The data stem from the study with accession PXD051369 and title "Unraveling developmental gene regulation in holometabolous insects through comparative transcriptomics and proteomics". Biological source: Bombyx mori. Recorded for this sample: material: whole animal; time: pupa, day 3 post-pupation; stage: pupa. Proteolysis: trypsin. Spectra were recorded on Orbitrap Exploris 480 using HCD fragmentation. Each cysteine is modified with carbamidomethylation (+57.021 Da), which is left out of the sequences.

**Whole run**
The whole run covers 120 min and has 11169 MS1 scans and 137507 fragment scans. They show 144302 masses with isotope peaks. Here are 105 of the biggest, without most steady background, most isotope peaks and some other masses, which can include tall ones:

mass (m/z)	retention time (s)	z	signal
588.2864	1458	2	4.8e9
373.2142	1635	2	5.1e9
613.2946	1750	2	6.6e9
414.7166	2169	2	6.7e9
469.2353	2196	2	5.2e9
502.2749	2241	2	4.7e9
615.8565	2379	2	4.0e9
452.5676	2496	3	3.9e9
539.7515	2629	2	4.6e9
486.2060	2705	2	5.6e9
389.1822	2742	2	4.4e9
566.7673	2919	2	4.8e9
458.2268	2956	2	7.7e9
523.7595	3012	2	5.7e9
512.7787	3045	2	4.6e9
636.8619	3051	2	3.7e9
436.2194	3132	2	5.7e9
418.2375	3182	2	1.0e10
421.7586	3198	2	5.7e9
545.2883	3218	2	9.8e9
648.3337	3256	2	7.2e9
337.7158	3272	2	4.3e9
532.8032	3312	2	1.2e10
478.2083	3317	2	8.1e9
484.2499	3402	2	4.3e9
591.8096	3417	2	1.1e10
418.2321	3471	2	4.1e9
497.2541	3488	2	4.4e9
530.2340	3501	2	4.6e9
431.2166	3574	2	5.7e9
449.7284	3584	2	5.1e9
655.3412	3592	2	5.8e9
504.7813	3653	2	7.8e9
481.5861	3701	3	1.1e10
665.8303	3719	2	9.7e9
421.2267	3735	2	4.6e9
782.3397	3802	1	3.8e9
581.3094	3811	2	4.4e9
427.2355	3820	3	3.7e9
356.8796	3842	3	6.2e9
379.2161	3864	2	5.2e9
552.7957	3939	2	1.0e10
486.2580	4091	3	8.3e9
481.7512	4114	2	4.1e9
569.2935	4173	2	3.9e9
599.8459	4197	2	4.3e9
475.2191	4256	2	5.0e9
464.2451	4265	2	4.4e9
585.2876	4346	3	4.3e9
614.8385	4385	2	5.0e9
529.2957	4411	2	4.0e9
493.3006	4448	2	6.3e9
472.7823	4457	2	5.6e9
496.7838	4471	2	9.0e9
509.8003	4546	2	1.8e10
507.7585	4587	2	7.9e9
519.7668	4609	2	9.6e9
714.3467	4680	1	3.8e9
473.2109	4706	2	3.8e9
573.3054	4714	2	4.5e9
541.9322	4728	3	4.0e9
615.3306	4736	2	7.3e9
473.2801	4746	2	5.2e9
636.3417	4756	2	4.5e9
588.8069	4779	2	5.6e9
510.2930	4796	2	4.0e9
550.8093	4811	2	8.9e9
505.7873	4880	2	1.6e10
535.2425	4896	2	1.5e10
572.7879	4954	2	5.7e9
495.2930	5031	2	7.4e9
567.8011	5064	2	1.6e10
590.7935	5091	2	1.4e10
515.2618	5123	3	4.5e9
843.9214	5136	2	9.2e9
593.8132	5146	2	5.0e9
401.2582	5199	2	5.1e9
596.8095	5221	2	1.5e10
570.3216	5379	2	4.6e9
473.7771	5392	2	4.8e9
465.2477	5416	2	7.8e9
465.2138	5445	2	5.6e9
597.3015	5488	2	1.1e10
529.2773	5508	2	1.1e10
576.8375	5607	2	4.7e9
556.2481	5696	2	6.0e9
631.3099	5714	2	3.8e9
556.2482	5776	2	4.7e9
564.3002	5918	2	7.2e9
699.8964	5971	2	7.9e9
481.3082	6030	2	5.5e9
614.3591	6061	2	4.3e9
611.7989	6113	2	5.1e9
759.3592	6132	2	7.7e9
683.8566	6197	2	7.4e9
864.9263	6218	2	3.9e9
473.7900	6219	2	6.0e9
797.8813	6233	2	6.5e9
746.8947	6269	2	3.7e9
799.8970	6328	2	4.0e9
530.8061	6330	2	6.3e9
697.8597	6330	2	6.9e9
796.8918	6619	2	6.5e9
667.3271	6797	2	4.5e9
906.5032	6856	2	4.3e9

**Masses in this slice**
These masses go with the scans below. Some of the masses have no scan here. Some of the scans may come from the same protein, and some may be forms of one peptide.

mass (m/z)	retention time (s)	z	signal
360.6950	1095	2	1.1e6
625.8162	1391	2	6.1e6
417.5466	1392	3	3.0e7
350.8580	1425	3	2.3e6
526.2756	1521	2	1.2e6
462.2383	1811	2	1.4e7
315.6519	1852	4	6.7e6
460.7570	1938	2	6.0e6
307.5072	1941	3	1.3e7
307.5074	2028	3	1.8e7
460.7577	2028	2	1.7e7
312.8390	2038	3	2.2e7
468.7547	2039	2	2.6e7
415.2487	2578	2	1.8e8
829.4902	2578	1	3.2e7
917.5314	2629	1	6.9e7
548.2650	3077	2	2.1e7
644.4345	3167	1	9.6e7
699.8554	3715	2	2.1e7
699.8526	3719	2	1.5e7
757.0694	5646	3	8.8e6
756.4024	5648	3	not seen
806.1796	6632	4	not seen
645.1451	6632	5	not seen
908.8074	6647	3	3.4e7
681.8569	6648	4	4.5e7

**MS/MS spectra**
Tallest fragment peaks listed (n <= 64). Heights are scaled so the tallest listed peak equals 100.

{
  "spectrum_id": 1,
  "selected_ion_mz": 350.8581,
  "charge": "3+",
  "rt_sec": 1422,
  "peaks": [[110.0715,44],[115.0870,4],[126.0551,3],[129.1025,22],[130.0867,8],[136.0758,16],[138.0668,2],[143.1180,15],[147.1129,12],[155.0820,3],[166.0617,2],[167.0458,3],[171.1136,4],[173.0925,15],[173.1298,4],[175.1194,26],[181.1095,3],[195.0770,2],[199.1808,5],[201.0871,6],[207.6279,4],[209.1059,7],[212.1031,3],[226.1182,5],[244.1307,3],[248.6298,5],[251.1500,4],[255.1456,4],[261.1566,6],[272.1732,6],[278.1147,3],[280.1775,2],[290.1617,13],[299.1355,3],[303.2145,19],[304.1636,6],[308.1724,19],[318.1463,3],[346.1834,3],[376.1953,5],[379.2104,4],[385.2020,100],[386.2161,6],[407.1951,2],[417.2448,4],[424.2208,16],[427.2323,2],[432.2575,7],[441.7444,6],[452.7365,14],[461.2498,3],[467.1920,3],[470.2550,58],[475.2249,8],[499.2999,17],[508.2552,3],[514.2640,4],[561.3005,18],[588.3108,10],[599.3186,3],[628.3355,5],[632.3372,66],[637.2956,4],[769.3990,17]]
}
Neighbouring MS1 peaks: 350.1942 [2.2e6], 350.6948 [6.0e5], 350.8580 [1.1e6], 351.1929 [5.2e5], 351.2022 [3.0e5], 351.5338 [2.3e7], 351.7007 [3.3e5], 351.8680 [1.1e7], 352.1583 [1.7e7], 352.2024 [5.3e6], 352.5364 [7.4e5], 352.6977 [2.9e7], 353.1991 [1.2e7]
Likeliest peptide: KSPNSLYNK
Conf.: 0.80
Explained peaks: y_1-H2O at 129.1025, y_1-NH3 at 130.0867, Y immonium at 136.0758, y_1 at 147.1129, y_2-NH3 at 244.1307, b_5-H2O^2+ at 248.6298, y_2 at 261.1566, y_3-NH3 at 407.1951, y_3 at 424.2208, b_4 at 427.2323, b_8^2+ at 452.7365, b_5 at 514.2640

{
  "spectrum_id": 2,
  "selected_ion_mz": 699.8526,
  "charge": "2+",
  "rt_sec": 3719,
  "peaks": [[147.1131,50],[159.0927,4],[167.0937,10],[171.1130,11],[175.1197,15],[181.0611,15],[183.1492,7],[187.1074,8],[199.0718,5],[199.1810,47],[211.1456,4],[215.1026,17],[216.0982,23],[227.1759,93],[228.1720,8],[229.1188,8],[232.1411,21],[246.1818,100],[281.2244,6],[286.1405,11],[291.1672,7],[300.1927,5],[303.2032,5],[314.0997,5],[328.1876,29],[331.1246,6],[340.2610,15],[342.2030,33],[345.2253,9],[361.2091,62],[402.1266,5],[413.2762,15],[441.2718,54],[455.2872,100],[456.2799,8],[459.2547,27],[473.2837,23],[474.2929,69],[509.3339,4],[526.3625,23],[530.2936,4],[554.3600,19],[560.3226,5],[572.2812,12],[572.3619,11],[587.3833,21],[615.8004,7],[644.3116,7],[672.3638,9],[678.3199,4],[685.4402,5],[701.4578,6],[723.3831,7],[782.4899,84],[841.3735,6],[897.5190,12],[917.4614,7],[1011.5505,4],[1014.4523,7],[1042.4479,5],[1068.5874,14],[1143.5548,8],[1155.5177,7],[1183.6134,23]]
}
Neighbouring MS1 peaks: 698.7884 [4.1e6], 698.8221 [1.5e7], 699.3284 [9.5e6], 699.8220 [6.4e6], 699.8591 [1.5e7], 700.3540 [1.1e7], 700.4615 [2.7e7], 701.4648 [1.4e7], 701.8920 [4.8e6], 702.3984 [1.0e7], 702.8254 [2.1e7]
Likeliest peptide: SQDGNDPIVQIGR
Conf.: 0.99
Explained peaks: y_1 at 175.1197, b_2-NH3 at 199.0718, b_2 at 216.0982, y_2 at 232.1411, b_3-NH3 at 314.0997, b_3 at 331.1246, y_3 at 345.2253, internal DGND at 402.1266, y_4 at 473.2837, y_6 at 685.4402, y_7 at 782.4899, y_8 at 897.5190, y_9 at 1011.5505, y_10 at 1068.5874, y_11 at 1183.6134

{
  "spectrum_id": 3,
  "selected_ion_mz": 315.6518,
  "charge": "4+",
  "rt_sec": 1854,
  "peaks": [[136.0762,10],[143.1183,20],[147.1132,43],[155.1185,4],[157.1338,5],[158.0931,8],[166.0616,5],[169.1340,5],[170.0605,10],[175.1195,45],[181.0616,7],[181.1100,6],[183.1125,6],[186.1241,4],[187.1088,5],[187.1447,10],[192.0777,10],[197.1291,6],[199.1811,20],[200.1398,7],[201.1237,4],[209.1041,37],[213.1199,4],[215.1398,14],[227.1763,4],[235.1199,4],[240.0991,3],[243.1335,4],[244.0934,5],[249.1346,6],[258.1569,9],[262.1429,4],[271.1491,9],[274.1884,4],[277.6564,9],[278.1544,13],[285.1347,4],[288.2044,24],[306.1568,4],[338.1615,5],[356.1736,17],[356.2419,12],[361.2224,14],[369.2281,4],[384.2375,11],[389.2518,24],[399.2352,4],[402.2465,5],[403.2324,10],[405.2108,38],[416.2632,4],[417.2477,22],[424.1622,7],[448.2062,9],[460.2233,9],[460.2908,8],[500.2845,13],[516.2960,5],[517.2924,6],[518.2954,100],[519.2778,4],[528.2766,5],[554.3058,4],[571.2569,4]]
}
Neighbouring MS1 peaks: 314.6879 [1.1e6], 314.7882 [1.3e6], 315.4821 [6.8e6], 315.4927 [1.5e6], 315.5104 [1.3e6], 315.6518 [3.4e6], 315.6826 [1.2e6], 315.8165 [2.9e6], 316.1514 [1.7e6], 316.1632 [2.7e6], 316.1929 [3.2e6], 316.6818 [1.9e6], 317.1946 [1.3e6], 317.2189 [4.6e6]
Likeliest peptide: no confident match

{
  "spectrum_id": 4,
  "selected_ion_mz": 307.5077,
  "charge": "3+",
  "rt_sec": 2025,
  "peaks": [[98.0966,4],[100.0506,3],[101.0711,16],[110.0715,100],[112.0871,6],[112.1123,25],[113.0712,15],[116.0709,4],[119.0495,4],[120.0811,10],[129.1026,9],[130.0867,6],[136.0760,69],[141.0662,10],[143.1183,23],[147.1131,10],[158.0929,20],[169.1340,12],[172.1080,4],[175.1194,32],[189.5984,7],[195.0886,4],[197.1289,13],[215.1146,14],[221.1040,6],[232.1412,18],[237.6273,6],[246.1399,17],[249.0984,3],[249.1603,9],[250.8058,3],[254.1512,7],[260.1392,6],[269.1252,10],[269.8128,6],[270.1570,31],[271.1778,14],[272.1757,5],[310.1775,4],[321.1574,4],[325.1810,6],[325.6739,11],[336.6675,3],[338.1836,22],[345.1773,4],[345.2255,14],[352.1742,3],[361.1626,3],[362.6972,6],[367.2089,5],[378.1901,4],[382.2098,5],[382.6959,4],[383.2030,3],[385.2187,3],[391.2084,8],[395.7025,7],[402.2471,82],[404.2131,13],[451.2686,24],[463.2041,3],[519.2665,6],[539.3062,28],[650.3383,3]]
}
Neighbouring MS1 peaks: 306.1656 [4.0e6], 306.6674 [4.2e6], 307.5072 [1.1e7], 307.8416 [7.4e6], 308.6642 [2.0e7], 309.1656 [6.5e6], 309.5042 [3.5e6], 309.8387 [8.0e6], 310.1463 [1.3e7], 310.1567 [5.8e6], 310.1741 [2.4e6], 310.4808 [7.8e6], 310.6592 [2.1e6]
Likeliest peptide: (+26)-LGGQHGIGR
Conf.: 0.90
Explained peaks: Q immonium at 101.0711, H immonium at 110.0715, R-NH3 immonium at 112.0871, a_1 at 112.1123, y_1-NH3 at 158.0929, a_2 at 169.1340, y_1 at 175.1194, internal HG at 195.0886, b_2 at 197.1289, y_2-NH3 at 215.1146, y_2 at 232.1412, b_3 at 254.1512, b_5^2+ at 260.1392, y_5^2+ at 270.1570, y_6-NH3^2+ at 325.6739, y_3 at 345.2255, y_7^2+ at 362.6972, b_4 at 382.2098, y_8-NH3^2+ at 382.6959, y_4-NH3 at 385.2187, y_8^2+ at 391.2084, y_4 at 402.2471, b_5 at 519.2665, y_5 at 539.3062, y_6-NH3 at 650.3383

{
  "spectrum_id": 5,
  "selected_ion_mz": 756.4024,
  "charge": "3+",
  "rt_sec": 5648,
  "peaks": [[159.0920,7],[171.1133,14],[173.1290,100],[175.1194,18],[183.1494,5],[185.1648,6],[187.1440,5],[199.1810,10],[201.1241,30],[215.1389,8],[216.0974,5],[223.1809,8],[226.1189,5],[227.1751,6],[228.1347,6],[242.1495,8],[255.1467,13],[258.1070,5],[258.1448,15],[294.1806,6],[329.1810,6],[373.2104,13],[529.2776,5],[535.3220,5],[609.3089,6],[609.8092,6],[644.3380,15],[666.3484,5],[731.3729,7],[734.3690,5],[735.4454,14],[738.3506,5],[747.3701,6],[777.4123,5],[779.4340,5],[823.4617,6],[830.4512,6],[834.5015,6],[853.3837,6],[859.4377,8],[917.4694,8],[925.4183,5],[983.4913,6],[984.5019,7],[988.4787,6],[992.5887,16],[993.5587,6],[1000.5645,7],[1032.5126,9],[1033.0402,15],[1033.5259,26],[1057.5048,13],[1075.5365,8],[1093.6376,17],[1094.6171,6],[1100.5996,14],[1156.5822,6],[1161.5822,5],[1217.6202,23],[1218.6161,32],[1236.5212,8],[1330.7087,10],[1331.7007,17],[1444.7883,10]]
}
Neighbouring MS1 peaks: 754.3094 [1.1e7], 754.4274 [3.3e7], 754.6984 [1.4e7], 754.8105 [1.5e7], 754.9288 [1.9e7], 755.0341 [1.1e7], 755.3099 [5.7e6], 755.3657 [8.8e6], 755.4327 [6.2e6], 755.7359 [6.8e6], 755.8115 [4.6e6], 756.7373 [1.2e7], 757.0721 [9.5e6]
Likeliest peptide: KCLELSQESVTGTVTVQLFK
Conf.: 0.99
Explained peaks: y_2 at 294.1806, y_4 at 535.3220, b_5 at 644.3380, b_6 at 731.3729, y_6 at 735.4454, y_7 at 834.5015, b_7 at 859.4377, b_8 at 988.4787, y_9 at 992.5887, b_9-H2O at 1057.5048, y_10 at 1093.6376, b_10-H2O at 1156.5822

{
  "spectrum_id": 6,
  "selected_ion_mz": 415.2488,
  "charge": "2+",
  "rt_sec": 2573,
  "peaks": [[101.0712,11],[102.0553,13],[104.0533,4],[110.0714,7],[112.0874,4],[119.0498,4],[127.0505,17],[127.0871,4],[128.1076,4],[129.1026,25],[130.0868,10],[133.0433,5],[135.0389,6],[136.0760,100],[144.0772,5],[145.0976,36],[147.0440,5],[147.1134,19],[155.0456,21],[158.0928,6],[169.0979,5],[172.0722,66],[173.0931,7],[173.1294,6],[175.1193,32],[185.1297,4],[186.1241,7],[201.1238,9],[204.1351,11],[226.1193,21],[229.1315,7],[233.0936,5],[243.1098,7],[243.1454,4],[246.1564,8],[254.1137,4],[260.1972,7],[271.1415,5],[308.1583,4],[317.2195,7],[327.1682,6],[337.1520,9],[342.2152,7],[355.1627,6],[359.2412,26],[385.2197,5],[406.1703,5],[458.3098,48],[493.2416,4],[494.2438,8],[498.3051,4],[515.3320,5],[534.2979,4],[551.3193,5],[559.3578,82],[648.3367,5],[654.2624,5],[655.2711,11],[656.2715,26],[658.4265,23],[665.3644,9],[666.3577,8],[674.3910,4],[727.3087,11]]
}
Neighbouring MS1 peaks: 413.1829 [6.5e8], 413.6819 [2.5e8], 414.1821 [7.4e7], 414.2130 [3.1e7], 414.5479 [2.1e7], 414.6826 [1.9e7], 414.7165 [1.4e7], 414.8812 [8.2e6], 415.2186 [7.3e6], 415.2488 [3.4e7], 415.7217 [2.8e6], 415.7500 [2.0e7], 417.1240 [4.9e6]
Likeliest peptide: GNVTVLAR
Conf.: 0.99
Explained peaks: R-NH3 immonium at 112.0874, a_2 at 144.0772, b_2-NH3 at 155.0456, y_1-NH3 at 158.0928, b_2 at 172.0722, internal VT-CO at 173.1294, y_1 at 175.1193, internal LA at 185.1297, internal VT at 201.1238, y_2-NH3 at 229.1315, a_3 at 243.1454, y_2 at 246.1564, b_3-NH3 at 254.1137, b_3 at 271.1415, y_3-NH3 at 342.2152, b_4-NH3 at 355.1627, y_3 at 359.2412, y_4 at 458.3098, y_5 at 559.3578, y_6 at 658.4265

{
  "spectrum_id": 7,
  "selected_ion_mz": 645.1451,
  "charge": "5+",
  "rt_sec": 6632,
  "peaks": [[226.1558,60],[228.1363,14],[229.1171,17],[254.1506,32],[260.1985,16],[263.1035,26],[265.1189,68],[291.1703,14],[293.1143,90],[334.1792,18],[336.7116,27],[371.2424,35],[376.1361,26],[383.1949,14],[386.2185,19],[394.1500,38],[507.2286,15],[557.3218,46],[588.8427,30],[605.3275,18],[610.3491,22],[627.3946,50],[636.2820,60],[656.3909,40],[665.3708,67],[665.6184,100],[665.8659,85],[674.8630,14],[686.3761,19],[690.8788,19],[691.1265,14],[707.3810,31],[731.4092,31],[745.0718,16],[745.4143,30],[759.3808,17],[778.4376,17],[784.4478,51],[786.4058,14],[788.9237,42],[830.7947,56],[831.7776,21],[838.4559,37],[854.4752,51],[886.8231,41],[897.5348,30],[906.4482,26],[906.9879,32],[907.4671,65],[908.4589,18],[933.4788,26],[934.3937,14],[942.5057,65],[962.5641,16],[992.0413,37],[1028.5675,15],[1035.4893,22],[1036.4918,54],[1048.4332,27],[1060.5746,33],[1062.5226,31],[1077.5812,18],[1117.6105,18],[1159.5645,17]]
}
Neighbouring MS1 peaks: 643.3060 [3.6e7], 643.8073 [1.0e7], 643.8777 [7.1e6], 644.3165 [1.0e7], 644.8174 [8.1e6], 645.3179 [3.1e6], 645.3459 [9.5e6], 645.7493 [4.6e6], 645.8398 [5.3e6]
Likeliest peptide: GLYETPAGTVLHVAHVDLEAFTLDREVLR
Conf.: 0.99
Explained peaks: b_3 at 334.1792, y_5^2+ at 336.7116, y_10^2+ at 610.3491, y_11-H2O^2+ at 665.8659, y_11^2+ at 674.8630, y_18^3+ at 707.3810, y_12^2+ at 731.4092, y_19^3+ at 745.0718, y_13^2+ at 788.9237, y_22^3+ at 830.7947, y_14^2+ at 838.4559, y_23^3+ at 854.4752, y_24^3+ at 886.8231, y_15^2+ at 906.9879, y_16^2+ at 942.5057, y_17^2+ at 992.0413, y_18^2+ at 1060.5746

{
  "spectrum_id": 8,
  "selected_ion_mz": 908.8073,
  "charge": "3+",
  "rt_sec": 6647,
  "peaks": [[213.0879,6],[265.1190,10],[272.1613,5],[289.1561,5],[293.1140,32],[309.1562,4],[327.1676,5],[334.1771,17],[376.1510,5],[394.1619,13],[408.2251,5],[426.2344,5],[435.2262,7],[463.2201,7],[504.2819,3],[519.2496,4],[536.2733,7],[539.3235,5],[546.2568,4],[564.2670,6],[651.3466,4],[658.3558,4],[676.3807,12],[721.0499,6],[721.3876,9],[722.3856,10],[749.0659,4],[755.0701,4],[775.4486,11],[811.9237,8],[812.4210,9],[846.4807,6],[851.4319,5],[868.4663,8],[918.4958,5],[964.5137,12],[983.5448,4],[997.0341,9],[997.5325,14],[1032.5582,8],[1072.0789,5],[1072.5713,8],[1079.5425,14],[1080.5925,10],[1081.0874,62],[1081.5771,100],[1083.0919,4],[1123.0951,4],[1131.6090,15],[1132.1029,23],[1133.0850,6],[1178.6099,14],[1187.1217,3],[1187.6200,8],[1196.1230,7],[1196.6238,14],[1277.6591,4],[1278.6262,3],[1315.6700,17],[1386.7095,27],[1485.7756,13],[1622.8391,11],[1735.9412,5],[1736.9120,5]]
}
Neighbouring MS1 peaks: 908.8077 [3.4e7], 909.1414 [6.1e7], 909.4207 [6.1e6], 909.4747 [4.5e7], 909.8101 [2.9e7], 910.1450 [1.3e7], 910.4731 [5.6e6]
Likeliest peptide: GLYETPAGTVLHVAHVDLEAFTLDR
Conf.: 0.99
Explained peaks: internal YE-CO at 265.1190, internal YE at 293.1140, internal TPAG at 327.1676, b_3 at 334.1771, internal YET-H2O at 376.1510, internal YET at 394.1619, internal PAGTV at 426.2344, a_4 at 435.2262, b_4 at 463.2201, y_4 at 504.2819, a_5 at 536.2733, internal PAGTVL at 539.3235, b_5-H2O at 546.2568, b_5 at 564.2670, y_5 at 651.3466, y_6 at 722.3856, y_14^2+ at 811.9237, y_14^2+ isotope at 812.4210, y_7 at 851.4319, y_15^2+ at 868.4663, y_8 at 964.5137, y_18^2+ at 997.0341, y_18^2+ isotope at 997.5325, y_19^2+ at 1032.5582, y_20-H2O^2+ at 1072.0789, y_20-NH3^2+ at 1072.5713, y_9 at 1079.5425, y_20^2+ at 1081.0874, y_21-NH3^2+ at 1123.0951, y_21^2+ at 1131.6090, y_21^2+ isotope at 1132.1029, y_10 at 1178.6099, y_22-H2O^2+ at 1187.1217, y_22-NH3^2+ at 1187.6200, y_22^2+ at 1196.1230, y_22^2+ isotope at 1196.6238, y_23^2+ at 1277.6591, y_11 at 1315.6700, y_12 at 1386.7095, y_13 at 1485.7756, y_14 at 1622.8391, y_15 at 1735.9412

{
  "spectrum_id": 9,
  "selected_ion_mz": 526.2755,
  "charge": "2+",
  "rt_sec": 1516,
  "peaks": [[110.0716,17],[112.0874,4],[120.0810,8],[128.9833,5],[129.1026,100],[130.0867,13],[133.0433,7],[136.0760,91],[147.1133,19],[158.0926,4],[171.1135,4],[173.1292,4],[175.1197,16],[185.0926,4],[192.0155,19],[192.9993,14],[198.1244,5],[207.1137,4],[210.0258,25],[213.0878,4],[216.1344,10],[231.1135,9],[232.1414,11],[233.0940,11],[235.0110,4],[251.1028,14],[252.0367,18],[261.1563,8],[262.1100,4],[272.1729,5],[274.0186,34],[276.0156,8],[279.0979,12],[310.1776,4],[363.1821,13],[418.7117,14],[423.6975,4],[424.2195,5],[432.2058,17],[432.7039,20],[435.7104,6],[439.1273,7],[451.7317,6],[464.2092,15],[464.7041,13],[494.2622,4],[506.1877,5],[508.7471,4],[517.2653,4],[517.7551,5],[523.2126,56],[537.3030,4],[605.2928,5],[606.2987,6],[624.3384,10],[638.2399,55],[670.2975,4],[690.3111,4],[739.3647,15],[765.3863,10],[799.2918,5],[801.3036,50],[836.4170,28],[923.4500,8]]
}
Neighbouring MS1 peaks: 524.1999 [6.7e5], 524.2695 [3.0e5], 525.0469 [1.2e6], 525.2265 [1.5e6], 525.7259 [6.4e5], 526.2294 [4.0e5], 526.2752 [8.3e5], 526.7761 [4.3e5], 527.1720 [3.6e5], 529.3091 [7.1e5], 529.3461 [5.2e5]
Likeliest peptide: KSPN(deam)SLYNK
Conf.: 0.99
Explained peaks: y_1-H2O at 129.1026, y_1-NH3 at 130.0867, Y immonium at 136.0760, y_1 at 147.1133, b_2-H2O at 198.1244, b_2 at 216.1344, y_2 at 261.1563, y_7^2+ at 418.7117, y_3 at 424.2195, parent-H2O^2+ at 517.2653, y_4 at 537.3030, y_5 at 624.3384, internal PN(deam)SLYN at 690.3111, y_6 at 739.3647, y_7 at 836.4170, y_8 at 923.4500

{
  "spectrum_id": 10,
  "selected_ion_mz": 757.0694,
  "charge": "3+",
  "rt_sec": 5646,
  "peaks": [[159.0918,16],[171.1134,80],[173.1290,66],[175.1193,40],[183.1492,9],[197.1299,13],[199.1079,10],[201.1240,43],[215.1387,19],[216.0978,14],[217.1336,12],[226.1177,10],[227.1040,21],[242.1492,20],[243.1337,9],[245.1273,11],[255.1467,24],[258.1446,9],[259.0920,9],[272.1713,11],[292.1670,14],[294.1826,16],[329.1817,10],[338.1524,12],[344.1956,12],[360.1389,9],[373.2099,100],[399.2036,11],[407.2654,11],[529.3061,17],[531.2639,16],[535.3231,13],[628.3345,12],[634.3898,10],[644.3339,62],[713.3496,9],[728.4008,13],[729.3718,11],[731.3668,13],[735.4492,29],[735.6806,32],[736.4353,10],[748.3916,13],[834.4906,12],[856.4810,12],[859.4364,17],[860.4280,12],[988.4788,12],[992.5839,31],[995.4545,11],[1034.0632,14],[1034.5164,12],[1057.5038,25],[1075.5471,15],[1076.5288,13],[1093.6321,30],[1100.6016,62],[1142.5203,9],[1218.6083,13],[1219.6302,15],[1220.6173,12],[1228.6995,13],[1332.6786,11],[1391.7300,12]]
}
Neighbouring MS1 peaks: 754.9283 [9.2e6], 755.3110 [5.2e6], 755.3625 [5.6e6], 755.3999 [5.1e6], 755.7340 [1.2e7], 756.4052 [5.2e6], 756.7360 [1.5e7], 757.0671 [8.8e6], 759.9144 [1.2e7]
Likeliest peptide: KCLELSQESVTGTVTVQLFK via the M+2 peak
Conf.: 0.99
Explained peaks: internal VTG at 258.1446, y_2 at 294.1826, internal LSQ at 329.1817, y_3 at 407.2654, b_4 at 531.2639, y_4 at 535.3231, y_5 at 634.3898, b_5 at 644.3339, b_6 at 731.3668, y_6 at 735.4492, b_7 at 859.4364, b_8 at 988.4788, y_9 at 992.5839, b_9-H2O at 1057.5038, y_10 at 1093.6321, y_13-NH3 at 1391.7300

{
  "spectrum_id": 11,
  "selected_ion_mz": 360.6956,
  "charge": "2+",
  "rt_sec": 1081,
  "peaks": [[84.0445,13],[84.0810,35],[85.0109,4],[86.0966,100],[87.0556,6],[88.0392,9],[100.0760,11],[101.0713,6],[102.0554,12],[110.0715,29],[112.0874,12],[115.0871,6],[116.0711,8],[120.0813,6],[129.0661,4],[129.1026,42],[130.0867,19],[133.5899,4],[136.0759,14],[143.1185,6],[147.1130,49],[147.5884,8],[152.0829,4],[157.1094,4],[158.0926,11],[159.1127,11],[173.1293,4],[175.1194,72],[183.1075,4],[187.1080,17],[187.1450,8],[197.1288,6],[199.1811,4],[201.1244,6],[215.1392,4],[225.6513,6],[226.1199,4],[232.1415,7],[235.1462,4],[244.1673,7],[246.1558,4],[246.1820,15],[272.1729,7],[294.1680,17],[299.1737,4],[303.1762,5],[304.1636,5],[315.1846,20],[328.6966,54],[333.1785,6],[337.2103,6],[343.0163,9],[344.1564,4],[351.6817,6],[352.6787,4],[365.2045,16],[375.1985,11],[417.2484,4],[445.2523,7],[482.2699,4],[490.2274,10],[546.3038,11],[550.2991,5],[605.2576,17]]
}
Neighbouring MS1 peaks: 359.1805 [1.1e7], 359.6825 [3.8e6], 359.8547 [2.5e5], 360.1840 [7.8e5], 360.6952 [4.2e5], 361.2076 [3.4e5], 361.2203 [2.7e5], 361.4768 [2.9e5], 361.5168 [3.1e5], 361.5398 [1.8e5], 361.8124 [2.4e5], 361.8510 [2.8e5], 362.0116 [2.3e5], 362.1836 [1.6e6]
Likeliest peptide: unidentified

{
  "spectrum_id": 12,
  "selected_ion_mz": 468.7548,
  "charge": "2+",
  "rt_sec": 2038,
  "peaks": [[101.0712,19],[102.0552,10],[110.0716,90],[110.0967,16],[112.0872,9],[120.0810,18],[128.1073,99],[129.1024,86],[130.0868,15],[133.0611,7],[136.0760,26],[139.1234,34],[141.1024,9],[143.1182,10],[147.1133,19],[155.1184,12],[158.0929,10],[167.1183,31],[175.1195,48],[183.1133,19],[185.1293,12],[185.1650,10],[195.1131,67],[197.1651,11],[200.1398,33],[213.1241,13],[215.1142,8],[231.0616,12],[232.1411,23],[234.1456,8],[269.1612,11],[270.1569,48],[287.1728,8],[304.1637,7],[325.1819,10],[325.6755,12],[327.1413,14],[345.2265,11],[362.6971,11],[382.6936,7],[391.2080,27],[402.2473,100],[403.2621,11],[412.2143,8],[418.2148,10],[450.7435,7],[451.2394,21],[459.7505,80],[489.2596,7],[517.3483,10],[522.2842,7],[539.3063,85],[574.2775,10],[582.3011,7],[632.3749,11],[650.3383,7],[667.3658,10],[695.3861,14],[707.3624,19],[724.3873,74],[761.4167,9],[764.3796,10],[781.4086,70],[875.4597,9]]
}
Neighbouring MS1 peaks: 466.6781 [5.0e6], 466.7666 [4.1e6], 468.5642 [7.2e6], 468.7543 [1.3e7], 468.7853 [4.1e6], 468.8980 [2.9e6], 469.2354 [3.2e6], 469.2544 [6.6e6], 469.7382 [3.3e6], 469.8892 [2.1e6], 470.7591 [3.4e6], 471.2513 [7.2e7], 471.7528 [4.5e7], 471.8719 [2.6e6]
Compared with scan 4, this peptide measures about 15.99 Da heavier. The peaks in common include that scan's y_1, y_2, y_3, y_4, y_5, y_5^2+, y_7^2+ and y_8^2+. Moved by the same mass: that scan's b_2 to 213.1241.
Likeliest peptide: (ac)-LGGQHGIGR
Conf.: 0.90
Explained peaks: Q immonium at 101.0712, H immonium at 110.0716, R-NH3 immonium at 112.0872, a_1 at 128.1073, y_1-NH3 at 158.0929, y_1 at 175.1195, a_2 at 185.1293, b_2-H2O at 195.1131, b_2 at 213.1241, y_2-NH3 at 215.1142, y_2 at 232.1411, y_5^2+ at 270.1569, y_6-NH3^2+ at 325.6755, y_3 at 345.2265, y_7^2+ at 362.6971, y_8-NH3^2+ at 382.6936, y_8^2+ at 391.2080, y_4 at 402.2473, parent-H2O^2+ at 459.7505, y_5-NH3 at 522.2842, y_5 at 539.3063, b_6-H2O at 574.2775, y_6-NH3 at 650.3383, y_6 at 667.3658, y_7-NH3 at 707.3624, y_7 at 724.3873, y_8-NH3 at 764.3796, y_8 at 781.4086

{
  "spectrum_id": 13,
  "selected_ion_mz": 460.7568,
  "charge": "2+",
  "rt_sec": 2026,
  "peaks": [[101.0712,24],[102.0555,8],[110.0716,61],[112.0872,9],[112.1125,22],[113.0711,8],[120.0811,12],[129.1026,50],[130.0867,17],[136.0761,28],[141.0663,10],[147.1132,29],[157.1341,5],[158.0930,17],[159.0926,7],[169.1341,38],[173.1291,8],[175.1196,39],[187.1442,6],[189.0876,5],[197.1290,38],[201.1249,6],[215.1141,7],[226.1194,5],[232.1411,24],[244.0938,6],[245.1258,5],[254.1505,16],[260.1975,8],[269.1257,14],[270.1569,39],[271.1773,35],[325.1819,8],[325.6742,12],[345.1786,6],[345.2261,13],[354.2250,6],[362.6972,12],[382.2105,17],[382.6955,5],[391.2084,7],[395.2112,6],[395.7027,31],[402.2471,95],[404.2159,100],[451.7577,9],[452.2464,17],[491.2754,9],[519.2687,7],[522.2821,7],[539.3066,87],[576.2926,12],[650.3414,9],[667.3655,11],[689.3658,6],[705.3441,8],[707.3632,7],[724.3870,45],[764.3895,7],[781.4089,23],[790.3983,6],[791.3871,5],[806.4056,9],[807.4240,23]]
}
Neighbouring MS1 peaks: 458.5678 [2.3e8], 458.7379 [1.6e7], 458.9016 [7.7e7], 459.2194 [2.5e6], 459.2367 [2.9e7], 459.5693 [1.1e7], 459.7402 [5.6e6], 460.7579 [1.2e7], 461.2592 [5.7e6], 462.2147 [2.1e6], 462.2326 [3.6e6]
Same neutral mass as scan 4, in a different charge state and at about the same time. Shared peaks include scan 4's y_1, y_2, y_3, y_4, y_5, y_5^2+, y_7^2+ and y_8^2+.
Likeliest peptide: (+26)-LGGQHGIGR
Conf.: 0.85
Explained peaks: Q immonium at 101.0712, H immonium at 110.0716, R-NH3 immonium at 112.0872, a_1 at 112.1125, y_1-NH3 at 158.0930, a_2 at 169.1341, y_1 at 175.1196, b_2 at 197.1290, y_2-NH3 at 215.1141, y_2 at 232.1411, b_3 at 254.1505, y_5^2+ at 270.1569, y_6-NH3^2+ at 325.6742, y_3 at 345.2261, y_7^2+ at 362.6972, b_4 at 382.2105, y_8-NH3^2+ at 382.6955, y_8^2+ at 391.2084, y_4 at 402.2471, parent-H2O^2+ at 451.7577, parent-NH3^2+ at 452.2464, a_5 at 491.2754, b_5 at 519.2687, y_5-NH3 at 522.2821, y_5 at 539.3066, b_6 at 576.2926, y_6-NH3 at 650.3414, y_6 at 667.3655, y_7-NH3 at 707.3632, y_7 at 724.3870, y_8-NH3 at 764.3895, y_8 at 781.4089

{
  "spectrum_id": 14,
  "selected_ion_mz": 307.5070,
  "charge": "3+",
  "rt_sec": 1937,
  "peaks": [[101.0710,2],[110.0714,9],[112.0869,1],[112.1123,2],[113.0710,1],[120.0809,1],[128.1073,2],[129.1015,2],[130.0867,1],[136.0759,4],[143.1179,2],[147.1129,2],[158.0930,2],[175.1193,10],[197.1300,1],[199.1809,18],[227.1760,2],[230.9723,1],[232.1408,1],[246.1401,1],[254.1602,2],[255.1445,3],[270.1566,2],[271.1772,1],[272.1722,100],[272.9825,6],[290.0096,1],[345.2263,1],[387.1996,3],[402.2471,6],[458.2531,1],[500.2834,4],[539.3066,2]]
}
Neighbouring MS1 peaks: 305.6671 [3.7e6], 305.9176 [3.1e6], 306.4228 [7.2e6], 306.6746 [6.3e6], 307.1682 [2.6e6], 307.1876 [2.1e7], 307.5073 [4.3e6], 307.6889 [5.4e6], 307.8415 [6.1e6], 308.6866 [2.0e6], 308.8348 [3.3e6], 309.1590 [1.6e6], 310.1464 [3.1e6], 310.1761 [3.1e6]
Same neutral mass as scan 13, at another charge. The peaks in common include scan 13's b_2, y_1, y_2, y_3, y_4, y_5 and y_5^2+.
Likeliest peptide: (+26)-LGGQHGIGR
Conf.: 0.85
Explained peaks: Q immonium at 101.0710, H immonium at 110.0714, R-NH3 immonium at 112.0869, a_1 at 112.1123, y_1-NH3 at 158.0930, y_1 at 175.1193, b_2 at 197.1300, y_2 at 232.1408, y_5^2+ at 270.1566, y_3 at 345.2263, y_4 at 402.2471, y_5 at 539.3066

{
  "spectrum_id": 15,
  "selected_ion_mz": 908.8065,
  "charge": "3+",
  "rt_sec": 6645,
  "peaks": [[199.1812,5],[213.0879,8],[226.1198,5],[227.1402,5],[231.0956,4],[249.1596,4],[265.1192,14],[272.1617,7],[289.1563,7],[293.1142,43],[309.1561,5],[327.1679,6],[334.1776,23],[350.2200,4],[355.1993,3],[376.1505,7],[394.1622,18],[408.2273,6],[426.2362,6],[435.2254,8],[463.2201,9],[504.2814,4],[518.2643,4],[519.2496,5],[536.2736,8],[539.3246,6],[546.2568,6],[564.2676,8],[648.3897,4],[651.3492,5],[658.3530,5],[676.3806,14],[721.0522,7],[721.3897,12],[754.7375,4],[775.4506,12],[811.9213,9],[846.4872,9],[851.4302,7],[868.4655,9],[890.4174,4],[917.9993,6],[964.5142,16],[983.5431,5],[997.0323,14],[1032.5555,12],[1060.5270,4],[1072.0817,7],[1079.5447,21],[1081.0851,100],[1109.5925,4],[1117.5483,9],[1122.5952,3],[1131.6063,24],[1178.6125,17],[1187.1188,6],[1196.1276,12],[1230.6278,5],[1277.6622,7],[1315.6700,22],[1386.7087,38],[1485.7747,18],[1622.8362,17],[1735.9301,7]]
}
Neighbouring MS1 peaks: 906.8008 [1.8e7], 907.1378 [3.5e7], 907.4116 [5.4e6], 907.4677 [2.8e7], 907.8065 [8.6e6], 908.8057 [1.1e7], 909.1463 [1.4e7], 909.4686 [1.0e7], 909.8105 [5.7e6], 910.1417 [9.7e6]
Same precursor as scan 8 and at about the same time. The peaks in common include that scan's y_15, y_15^2+, y_18^2+, y_19^2+, y_20^2+, y_21^2+, y_22^2+ and y_23^2+.
Likeliest peptide: GLYETPAGTVLHVAHVDLEAFTLDR
Conf.: 0.99
Explained peaks: internal PAG at 226.1198, internal YE-CO at 265.1192, internal YE at 293.1142, internal TPAG at 327.1679, b_3 at 334.1776, internal VLH at 350.2200, internal YET-H2O at 376.1505, internal YET at 394.1622, internal PAGTV at 426.2362, a_4 at 435.2254, b_4 at 463.2201, y_4 at 504.2814, a_5 at 536.2736, internal PAGTVL at 539.3246, b_5-H2O at 546.2568, b_5 at 564.2676, y_5 at 651.3492, y_14^2+ at 811.9213, y_7 at 851.4302, y_15^2+ at 868.4655, y_16^2+ at 917.9993, y_8 at 964.5142, y_18^2+ at 997.0323, y_19^2+ at 1032.5555, y_20-H2O^2+ at 1072.0817, y_9 at 1079.5447, y_20^2+ at 1081.0851, y_21-H2O^2+ at 1122.5952, y_21^2+ at 1131.6063, y_10 at 1178.6125, y_22-H2O^2+ at 1187.1188, y_22^2+ at 1196.1276, y_23^2+ at 1277.6622, y_11 at 1315.6700, y_12 at 1386.7087, y_13 at 1485.7747, y_14 at 1622.8362, y_15 at 1735.9301

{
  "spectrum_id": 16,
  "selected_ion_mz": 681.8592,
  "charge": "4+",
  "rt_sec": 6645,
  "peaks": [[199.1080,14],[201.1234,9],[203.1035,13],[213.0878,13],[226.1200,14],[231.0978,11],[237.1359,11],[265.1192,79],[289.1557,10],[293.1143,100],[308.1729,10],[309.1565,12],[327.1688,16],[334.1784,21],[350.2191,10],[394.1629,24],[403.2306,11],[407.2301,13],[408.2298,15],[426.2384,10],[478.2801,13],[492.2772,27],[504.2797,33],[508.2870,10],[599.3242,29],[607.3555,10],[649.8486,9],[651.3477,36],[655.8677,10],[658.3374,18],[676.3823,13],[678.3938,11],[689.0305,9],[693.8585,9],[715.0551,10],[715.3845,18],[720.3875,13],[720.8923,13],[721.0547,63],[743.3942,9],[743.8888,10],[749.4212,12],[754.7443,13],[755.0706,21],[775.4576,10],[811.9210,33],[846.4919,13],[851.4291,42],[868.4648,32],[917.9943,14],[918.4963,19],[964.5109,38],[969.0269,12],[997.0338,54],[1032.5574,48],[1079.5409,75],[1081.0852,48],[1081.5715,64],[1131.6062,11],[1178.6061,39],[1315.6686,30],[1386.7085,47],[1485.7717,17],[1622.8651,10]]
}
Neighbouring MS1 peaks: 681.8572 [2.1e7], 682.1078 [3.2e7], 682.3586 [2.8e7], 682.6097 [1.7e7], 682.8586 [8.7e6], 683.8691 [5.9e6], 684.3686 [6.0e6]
Same neutral mass as scan 8, in a different charge state and at about the same time. Shared peaks include scan 8's y_12, y_13, y_14^2+, y_15^2+, y_18^2+, y_19^2+, y_20^2+ and y_21^2+.
Likeliest peptide: GLYETPAGTVLHVAHVDLEAFTLDR
Conf.: 0.99
Explained peaks: internal TP at 199.1080, internal TV at 201.1234, internal ET-CO at 203.1035, internal ET-H2O at 213.0878, internal PAG at 226.1200, internal ET at 231.0978, internal HV at 237.1359, internal YE-CO at 265.1192, internal YE at 293.1143, internal HVA at 308.1729, internal TPAG at 327.1688, b_3 at 334.1784, internal VLH at 350.2191, internal YET at 394.1629, y_3 at 403.2306, internal PAGTV at 426.2384, y_4 at 504.2797, y_5 at 651.3477, y_11^2+ at 658.3374, y_12^2+ at 693.8585, y_20^3+ at 721.0547, y_13^2+ at 743.3942, y_21^3+ at 754.7443, y_14^2+ at 811.9210, y_7 at 851.4291, y_15^2+ at 868.4648, y_16^2+ at 917.9943, y_16^2+ isotope at 918.4963, y_8 at 964.5109, y_18^2+ at 997.0338, y_19^2+ at 1032.5574, y_9 at 1079.5409, y_20^2+ at 1081.0852, y_21^2+ at 1131.6062, y_10 at 1178.6061, y_11 at 1315.6686, y_12 at 1386.7085, y_13 at 1485.7717

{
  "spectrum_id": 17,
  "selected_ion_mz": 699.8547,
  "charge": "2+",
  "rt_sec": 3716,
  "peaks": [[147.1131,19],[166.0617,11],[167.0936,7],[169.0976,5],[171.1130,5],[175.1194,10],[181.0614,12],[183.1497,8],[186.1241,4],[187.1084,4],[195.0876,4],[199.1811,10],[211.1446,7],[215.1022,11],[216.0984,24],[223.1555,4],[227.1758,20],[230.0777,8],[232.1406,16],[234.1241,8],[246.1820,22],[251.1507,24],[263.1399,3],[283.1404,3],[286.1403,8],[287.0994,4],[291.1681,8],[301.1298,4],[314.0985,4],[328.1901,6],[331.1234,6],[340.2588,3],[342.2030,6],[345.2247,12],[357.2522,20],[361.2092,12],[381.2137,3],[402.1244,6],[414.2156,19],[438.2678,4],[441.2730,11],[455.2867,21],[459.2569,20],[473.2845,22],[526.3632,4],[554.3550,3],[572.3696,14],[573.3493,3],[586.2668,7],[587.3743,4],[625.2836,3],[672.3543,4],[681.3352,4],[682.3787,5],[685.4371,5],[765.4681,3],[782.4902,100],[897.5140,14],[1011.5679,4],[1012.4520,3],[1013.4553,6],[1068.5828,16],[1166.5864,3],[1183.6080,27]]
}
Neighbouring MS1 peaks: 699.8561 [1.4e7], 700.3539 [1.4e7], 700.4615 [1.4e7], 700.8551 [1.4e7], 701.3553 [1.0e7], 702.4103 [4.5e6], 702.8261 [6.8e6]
Same precursor as scan 2 and at about the same time. Shared peaks include scan 2's y_3, y_4, y_6, y_7, y_8, y_9, y_10 and y_11.
Likeliest peptide: SQDGNDPIVQIGR
Conf.: 0.99
Explained peaks: y_1 at 175.1194, b_2 at 216.0984, y_2 at 232.1406, internal DGN at 287.0994, b_3-NH3 at 314.0985, b_3 at 331.1234, y_3 at 345.2247, internal DGND at 402.1244, y_4 at 473.2845, y_6 at 685.4371, y_7-NH3 at 765.4681, y_7 at 782.4902, y_8 at 897.5140, y_9 at 1011.5679, y_10 at 1068.5828, y_11-NH3 at 1166.5864, y_11 at 1183.6080

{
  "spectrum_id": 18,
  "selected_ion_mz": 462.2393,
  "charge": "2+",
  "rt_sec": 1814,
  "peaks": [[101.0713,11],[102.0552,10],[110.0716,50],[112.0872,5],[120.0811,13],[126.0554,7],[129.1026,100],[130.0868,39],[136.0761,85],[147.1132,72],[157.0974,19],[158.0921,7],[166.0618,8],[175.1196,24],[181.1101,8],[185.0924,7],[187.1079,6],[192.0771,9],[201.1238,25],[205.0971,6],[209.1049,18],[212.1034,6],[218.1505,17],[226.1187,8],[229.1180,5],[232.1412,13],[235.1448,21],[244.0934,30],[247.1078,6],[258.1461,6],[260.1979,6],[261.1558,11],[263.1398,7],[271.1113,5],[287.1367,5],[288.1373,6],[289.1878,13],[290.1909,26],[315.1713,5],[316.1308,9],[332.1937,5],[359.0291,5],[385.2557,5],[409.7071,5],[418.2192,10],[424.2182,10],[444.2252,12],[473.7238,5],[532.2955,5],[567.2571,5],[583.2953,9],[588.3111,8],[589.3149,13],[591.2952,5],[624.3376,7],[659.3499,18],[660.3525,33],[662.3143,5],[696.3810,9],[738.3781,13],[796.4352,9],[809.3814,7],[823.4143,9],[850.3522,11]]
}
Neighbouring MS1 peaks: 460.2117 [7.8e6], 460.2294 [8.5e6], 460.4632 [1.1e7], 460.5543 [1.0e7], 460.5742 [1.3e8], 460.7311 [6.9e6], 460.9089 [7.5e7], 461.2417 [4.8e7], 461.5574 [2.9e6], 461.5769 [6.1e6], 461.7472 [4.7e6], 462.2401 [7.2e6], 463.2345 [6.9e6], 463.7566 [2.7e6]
Likeliest peptide: SPNSLYNK via the M+1 peak
Conf.: 0.99
Explained peaks: y_1-H2O at 129.1026, y_1-NH3 at 130.0868, Y immonium at 136.0761, y_1 at 147.1132, a_2 at 157.0974, b_2 at 185.0924, y_2 at 261.1558, y_7-NH3^2+ at 409.7071, y_7^2+ at 418.2192, y_3 at 424.2182, y_5 at 624.3376, b_6 at 662.3143, y_6 at 738.3781

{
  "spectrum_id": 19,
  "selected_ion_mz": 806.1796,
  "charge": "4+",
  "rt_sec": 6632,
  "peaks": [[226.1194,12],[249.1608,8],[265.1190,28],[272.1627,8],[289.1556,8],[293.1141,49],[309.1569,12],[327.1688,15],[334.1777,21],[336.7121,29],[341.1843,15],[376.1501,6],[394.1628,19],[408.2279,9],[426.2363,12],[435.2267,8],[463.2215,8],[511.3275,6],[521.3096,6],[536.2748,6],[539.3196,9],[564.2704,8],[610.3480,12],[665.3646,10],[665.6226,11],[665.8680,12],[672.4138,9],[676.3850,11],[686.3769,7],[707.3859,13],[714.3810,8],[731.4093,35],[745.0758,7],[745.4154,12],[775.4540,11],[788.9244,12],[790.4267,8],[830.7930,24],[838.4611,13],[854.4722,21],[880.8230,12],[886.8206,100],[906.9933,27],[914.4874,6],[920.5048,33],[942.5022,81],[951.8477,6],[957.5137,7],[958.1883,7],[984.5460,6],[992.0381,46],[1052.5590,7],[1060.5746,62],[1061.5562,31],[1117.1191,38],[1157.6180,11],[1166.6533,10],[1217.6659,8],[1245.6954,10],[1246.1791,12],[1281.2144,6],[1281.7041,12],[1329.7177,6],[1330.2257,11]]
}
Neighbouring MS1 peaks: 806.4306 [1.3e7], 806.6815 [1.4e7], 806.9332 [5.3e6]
Same neutral mass as scan 7, at another charge and at about the same time. The peaks in common include scan 7's y_16^2+, y_17^2+, y_18^2+, y_18^3+, y_19^3+, y_22^3+, y_23^3+ and y_24^3+.
Likeliest peptide: GLYETPAGTVLHVAHVDLEAFTLDREVLR
Conf.: 0.99
Explained peaks: internal PAG at 226.1194, internal YE-CO at 265.1190, internal YE at 293.1141, internal TPAG at 327.1688, b_3 at 334.1777, y_5^2+ at 336.7121, internal YET-H2O at 376.1501, internal YET at 394.1628, internal PAGTV at 426.2363, a_4 at 435.2267, b_4 at 463.2215, a_5 at 536.2748, internal PAGTVL at 539.3196, b_5 at 564.2704, y_10^2+ at 610.3480, y_11-H2O^2+ at 665.8680, y_5 at 672.4138, y_18^3+ at 707.3859, y_12^2+ at 731.4093, y_19^3+ at 745.0758, y_19^3+ isotope at 745.4154, y_13^2+ at 788.9244, y_22^3+ at 830.7930, y_14^2+ at 838.4611, y_23^3+ at 854.4722, y_24^3+ at 886.8206, y_15^2+ at 906.9933, y_25^3+ at 920.5048, y_16^2+ at 942.5022, y_8-NH3 at 984.5460, y_17^2+ at 992.0381, y_18^2+ at 1060.5746, y_19^2+ at 1117.1191, y_20^2+ at 1166.6533, y_22^2+ at 1245.6954, y_23^2+ at 1281.2144, y_24^2+ at 1329.7177, y_24^2+ isotope at 1330.2257

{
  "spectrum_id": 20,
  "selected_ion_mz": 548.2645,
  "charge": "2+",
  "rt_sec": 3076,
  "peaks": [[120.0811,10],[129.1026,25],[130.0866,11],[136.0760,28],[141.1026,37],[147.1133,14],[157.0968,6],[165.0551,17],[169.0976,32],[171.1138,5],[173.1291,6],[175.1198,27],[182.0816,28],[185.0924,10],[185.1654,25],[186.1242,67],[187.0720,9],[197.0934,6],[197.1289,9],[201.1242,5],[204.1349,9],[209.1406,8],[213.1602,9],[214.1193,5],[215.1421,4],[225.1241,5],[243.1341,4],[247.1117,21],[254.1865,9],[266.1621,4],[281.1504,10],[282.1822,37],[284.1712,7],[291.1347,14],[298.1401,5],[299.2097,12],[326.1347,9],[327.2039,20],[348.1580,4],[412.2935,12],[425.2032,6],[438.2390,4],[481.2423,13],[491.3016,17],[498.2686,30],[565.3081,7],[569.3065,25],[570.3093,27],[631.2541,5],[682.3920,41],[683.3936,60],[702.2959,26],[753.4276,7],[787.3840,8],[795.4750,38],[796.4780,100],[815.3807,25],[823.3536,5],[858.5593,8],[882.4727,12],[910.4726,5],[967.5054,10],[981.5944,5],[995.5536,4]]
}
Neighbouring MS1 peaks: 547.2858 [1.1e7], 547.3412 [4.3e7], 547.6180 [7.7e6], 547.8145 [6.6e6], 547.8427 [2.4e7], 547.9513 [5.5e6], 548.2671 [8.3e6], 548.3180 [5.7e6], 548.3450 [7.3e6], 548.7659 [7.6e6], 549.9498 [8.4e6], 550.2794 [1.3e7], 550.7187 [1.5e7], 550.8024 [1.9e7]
Likeliest peptide: KEEDEAIVY
Conf.: 0.70
Explained peaks: Y immonium at 136.0760, y_1 at 182.0816, y_2 at 281.1504, b_5 at 631.2541, b_6 at 702.2959, a_7 at 787.3840, b_7 at 815.3807

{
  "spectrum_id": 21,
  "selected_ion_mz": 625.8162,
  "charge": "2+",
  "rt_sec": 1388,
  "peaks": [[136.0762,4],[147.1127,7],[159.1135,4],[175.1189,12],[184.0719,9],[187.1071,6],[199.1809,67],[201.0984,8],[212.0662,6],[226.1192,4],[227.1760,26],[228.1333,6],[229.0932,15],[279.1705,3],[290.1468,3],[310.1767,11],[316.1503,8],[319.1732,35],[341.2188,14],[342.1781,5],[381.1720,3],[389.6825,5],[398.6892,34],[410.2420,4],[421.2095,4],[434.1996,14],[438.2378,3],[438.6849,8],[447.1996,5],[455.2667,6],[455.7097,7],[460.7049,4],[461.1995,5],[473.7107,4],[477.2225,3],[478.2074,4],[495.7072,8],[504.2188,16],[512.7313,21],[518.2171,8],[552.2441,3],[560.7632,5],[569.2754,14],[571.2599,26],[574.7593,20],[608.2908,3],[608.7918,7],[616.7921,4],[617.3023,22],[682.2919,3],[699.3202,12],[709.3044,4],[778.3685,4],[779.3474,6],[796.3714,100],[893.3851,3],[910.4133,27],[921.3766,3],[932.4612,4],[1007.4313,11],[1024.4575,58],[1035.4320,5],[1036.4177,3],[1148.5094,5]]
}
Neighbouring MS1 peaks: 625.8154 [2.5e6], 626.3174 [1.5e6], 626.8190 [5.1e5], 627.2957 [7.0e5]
Likeliest peptide: LINNPQHDGSR
Conf.: 0.99
Explained peaks: y_1 at 175.1189, a_2 at 199.1809, internal NN-CO at 201.0984, internal PQ at 226.1192, b_2 at 227.1760, internal IN at 228.1333, internal NN at 229.0932, y_3 at 319.1732, b_3 at 341.2188, internal INN at 342.1781, y_7-H2O^2+ at 389.6825, y_7^2+ at 398.6892, y_4 at 434.1996, b_4-NH3 at 438.2378, y_8-NH3^2+ at 447.1996, b_4 at 455.2667, y_8^2+ at 455.7097, internal NPQH at 477.2225, internal PQHD at 478.2074, y_9-NH3^2+ at 504.2188, y_9^2+ at 512.7313, y_10-NH3^2+ at 560.7632, y_10^2+ at 569.2754, y_5 at 571.2599, parent-NH3^2+ at 617.3023, y_6-NH3 at 682.2919, y_6 at 699.3202, y_7-NH3 at 779.3474, y_7 at 796.3714, y_8-NH3 at 893.3851, y_8 at 910.4133, b_8 at 932.4612, y_9-NH3 at 1007.4313, y_9 at 1024.4575

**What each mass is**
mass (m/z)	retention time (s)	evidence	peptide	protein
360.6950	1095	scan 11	not assigned	-
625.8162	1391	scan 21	LINNPQHDGSR	Tetraspanin (A0A8R2AMX6)
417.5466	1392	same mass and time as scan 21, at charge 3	LINNPQHDGSR	Tetraspanin (A0A8R2AMX6)
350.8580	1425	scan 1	KSPNSLYNK (uncertain)	Argininosuccinate synthase (A0A8R1WIF6), if the peptide is right
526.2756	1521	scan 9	KSPN(deam)SLYNK	Argininosuccinate synthase (A0A8R1WIF6)
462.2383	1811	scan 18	SPNSLYNK via the M+1 peak	Argininosuccinate synthase (A0A8R1WIF6)
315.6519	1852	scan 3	not assigned	-
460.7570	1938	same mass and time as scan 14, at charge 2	(+26)-LGGQHGIGR	Argininosuccinate synthase (A0A8R1WIF6)
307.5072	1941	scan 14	(+26)-LGGQHGIGR	Argininosuccinate synthase (A0A8R1WIF6)
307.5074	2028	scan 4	(+26)-LGGQHGIGR	Argininosuccinate synthase (A0A8R1WIF6)
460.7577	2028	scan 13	(+26)-LGGQHGIGR	Argininosuccinate synthase (A0A8R1WIF6)
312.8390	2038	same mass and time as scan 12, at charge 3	(ac)-LGGQHGIGR	Argininosuccinate synthase (A0A8R1WIF6)
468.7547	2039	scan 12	(ac)-LGGQHGIGR	Argininosuccinate synthase (A0A8R1WIF6)
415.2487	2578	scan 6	GNVTVLAR	Argininosuccinate synthase (A0A8R1WIF6)
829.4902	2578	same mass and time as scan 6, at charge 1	GNVTVLAR	Argininosuccinate synthase (A0A8R1WIF6)
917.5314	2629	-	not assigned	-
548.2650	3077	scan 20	KEEDEAIVY (uncertain)	Tetraspanin (A0A8R2AMX6), if the peptide is right
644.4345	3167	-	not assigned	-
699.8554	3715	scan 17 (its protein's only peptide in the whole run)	SQDGNDPIVQIGR	Nucleoporin NSP1-like C-terminal domain-containing protein (A0A8R2AJ64) (rests on one peptide)
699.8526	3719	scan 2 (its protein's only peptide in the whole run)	SQDGNDPIVQIGR	Nucleoporin NSP1-like C-terminal domain-containing protein (A0A8R2AJ64) (rests on one peptide)
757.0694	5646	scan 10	KCLELSQESVTGTVTVQLFK via the M+2 peak	Argininosuccinate synthase (A0A8R1WIF6)
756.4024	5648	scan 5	KCLELSQESVTGTVTVQLFK	Argininosuccinate synthase (A0A8R1WIF6)
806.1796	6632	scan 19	GLYETPAGTVLHVAHVDLEAFTLDREVLR	Argininosuccinate synthase (A0A8R1WIF6)
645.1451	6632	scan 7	GLYETPAGTVLHVAHVDLEAFTLDREVLR	Argininosuccinate synthase (A0A8R1WIF6)
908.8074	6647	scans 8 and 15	GLYETPAGTVLHVAHVDLEAFTLDR	Argininosuccinate synthase (A0A8R1WIF6)
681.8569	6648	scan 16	GLYETPAGTVLHVAHVDLEAFTLDR	Argininosuccinate synthase (A0A8R1WIF6)

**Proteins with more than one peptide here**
- Scans 4, 5, 6, 7, 8, 9, 10, 12, 13, 14, 15, 16, 18 and 19: 7 peptides of Argininosuccinate synthase (A0A8R1WIF6). These scans cover residues 259-267, 282-310 and 338-374 of its 411 residues. Scan 1 may belong here too.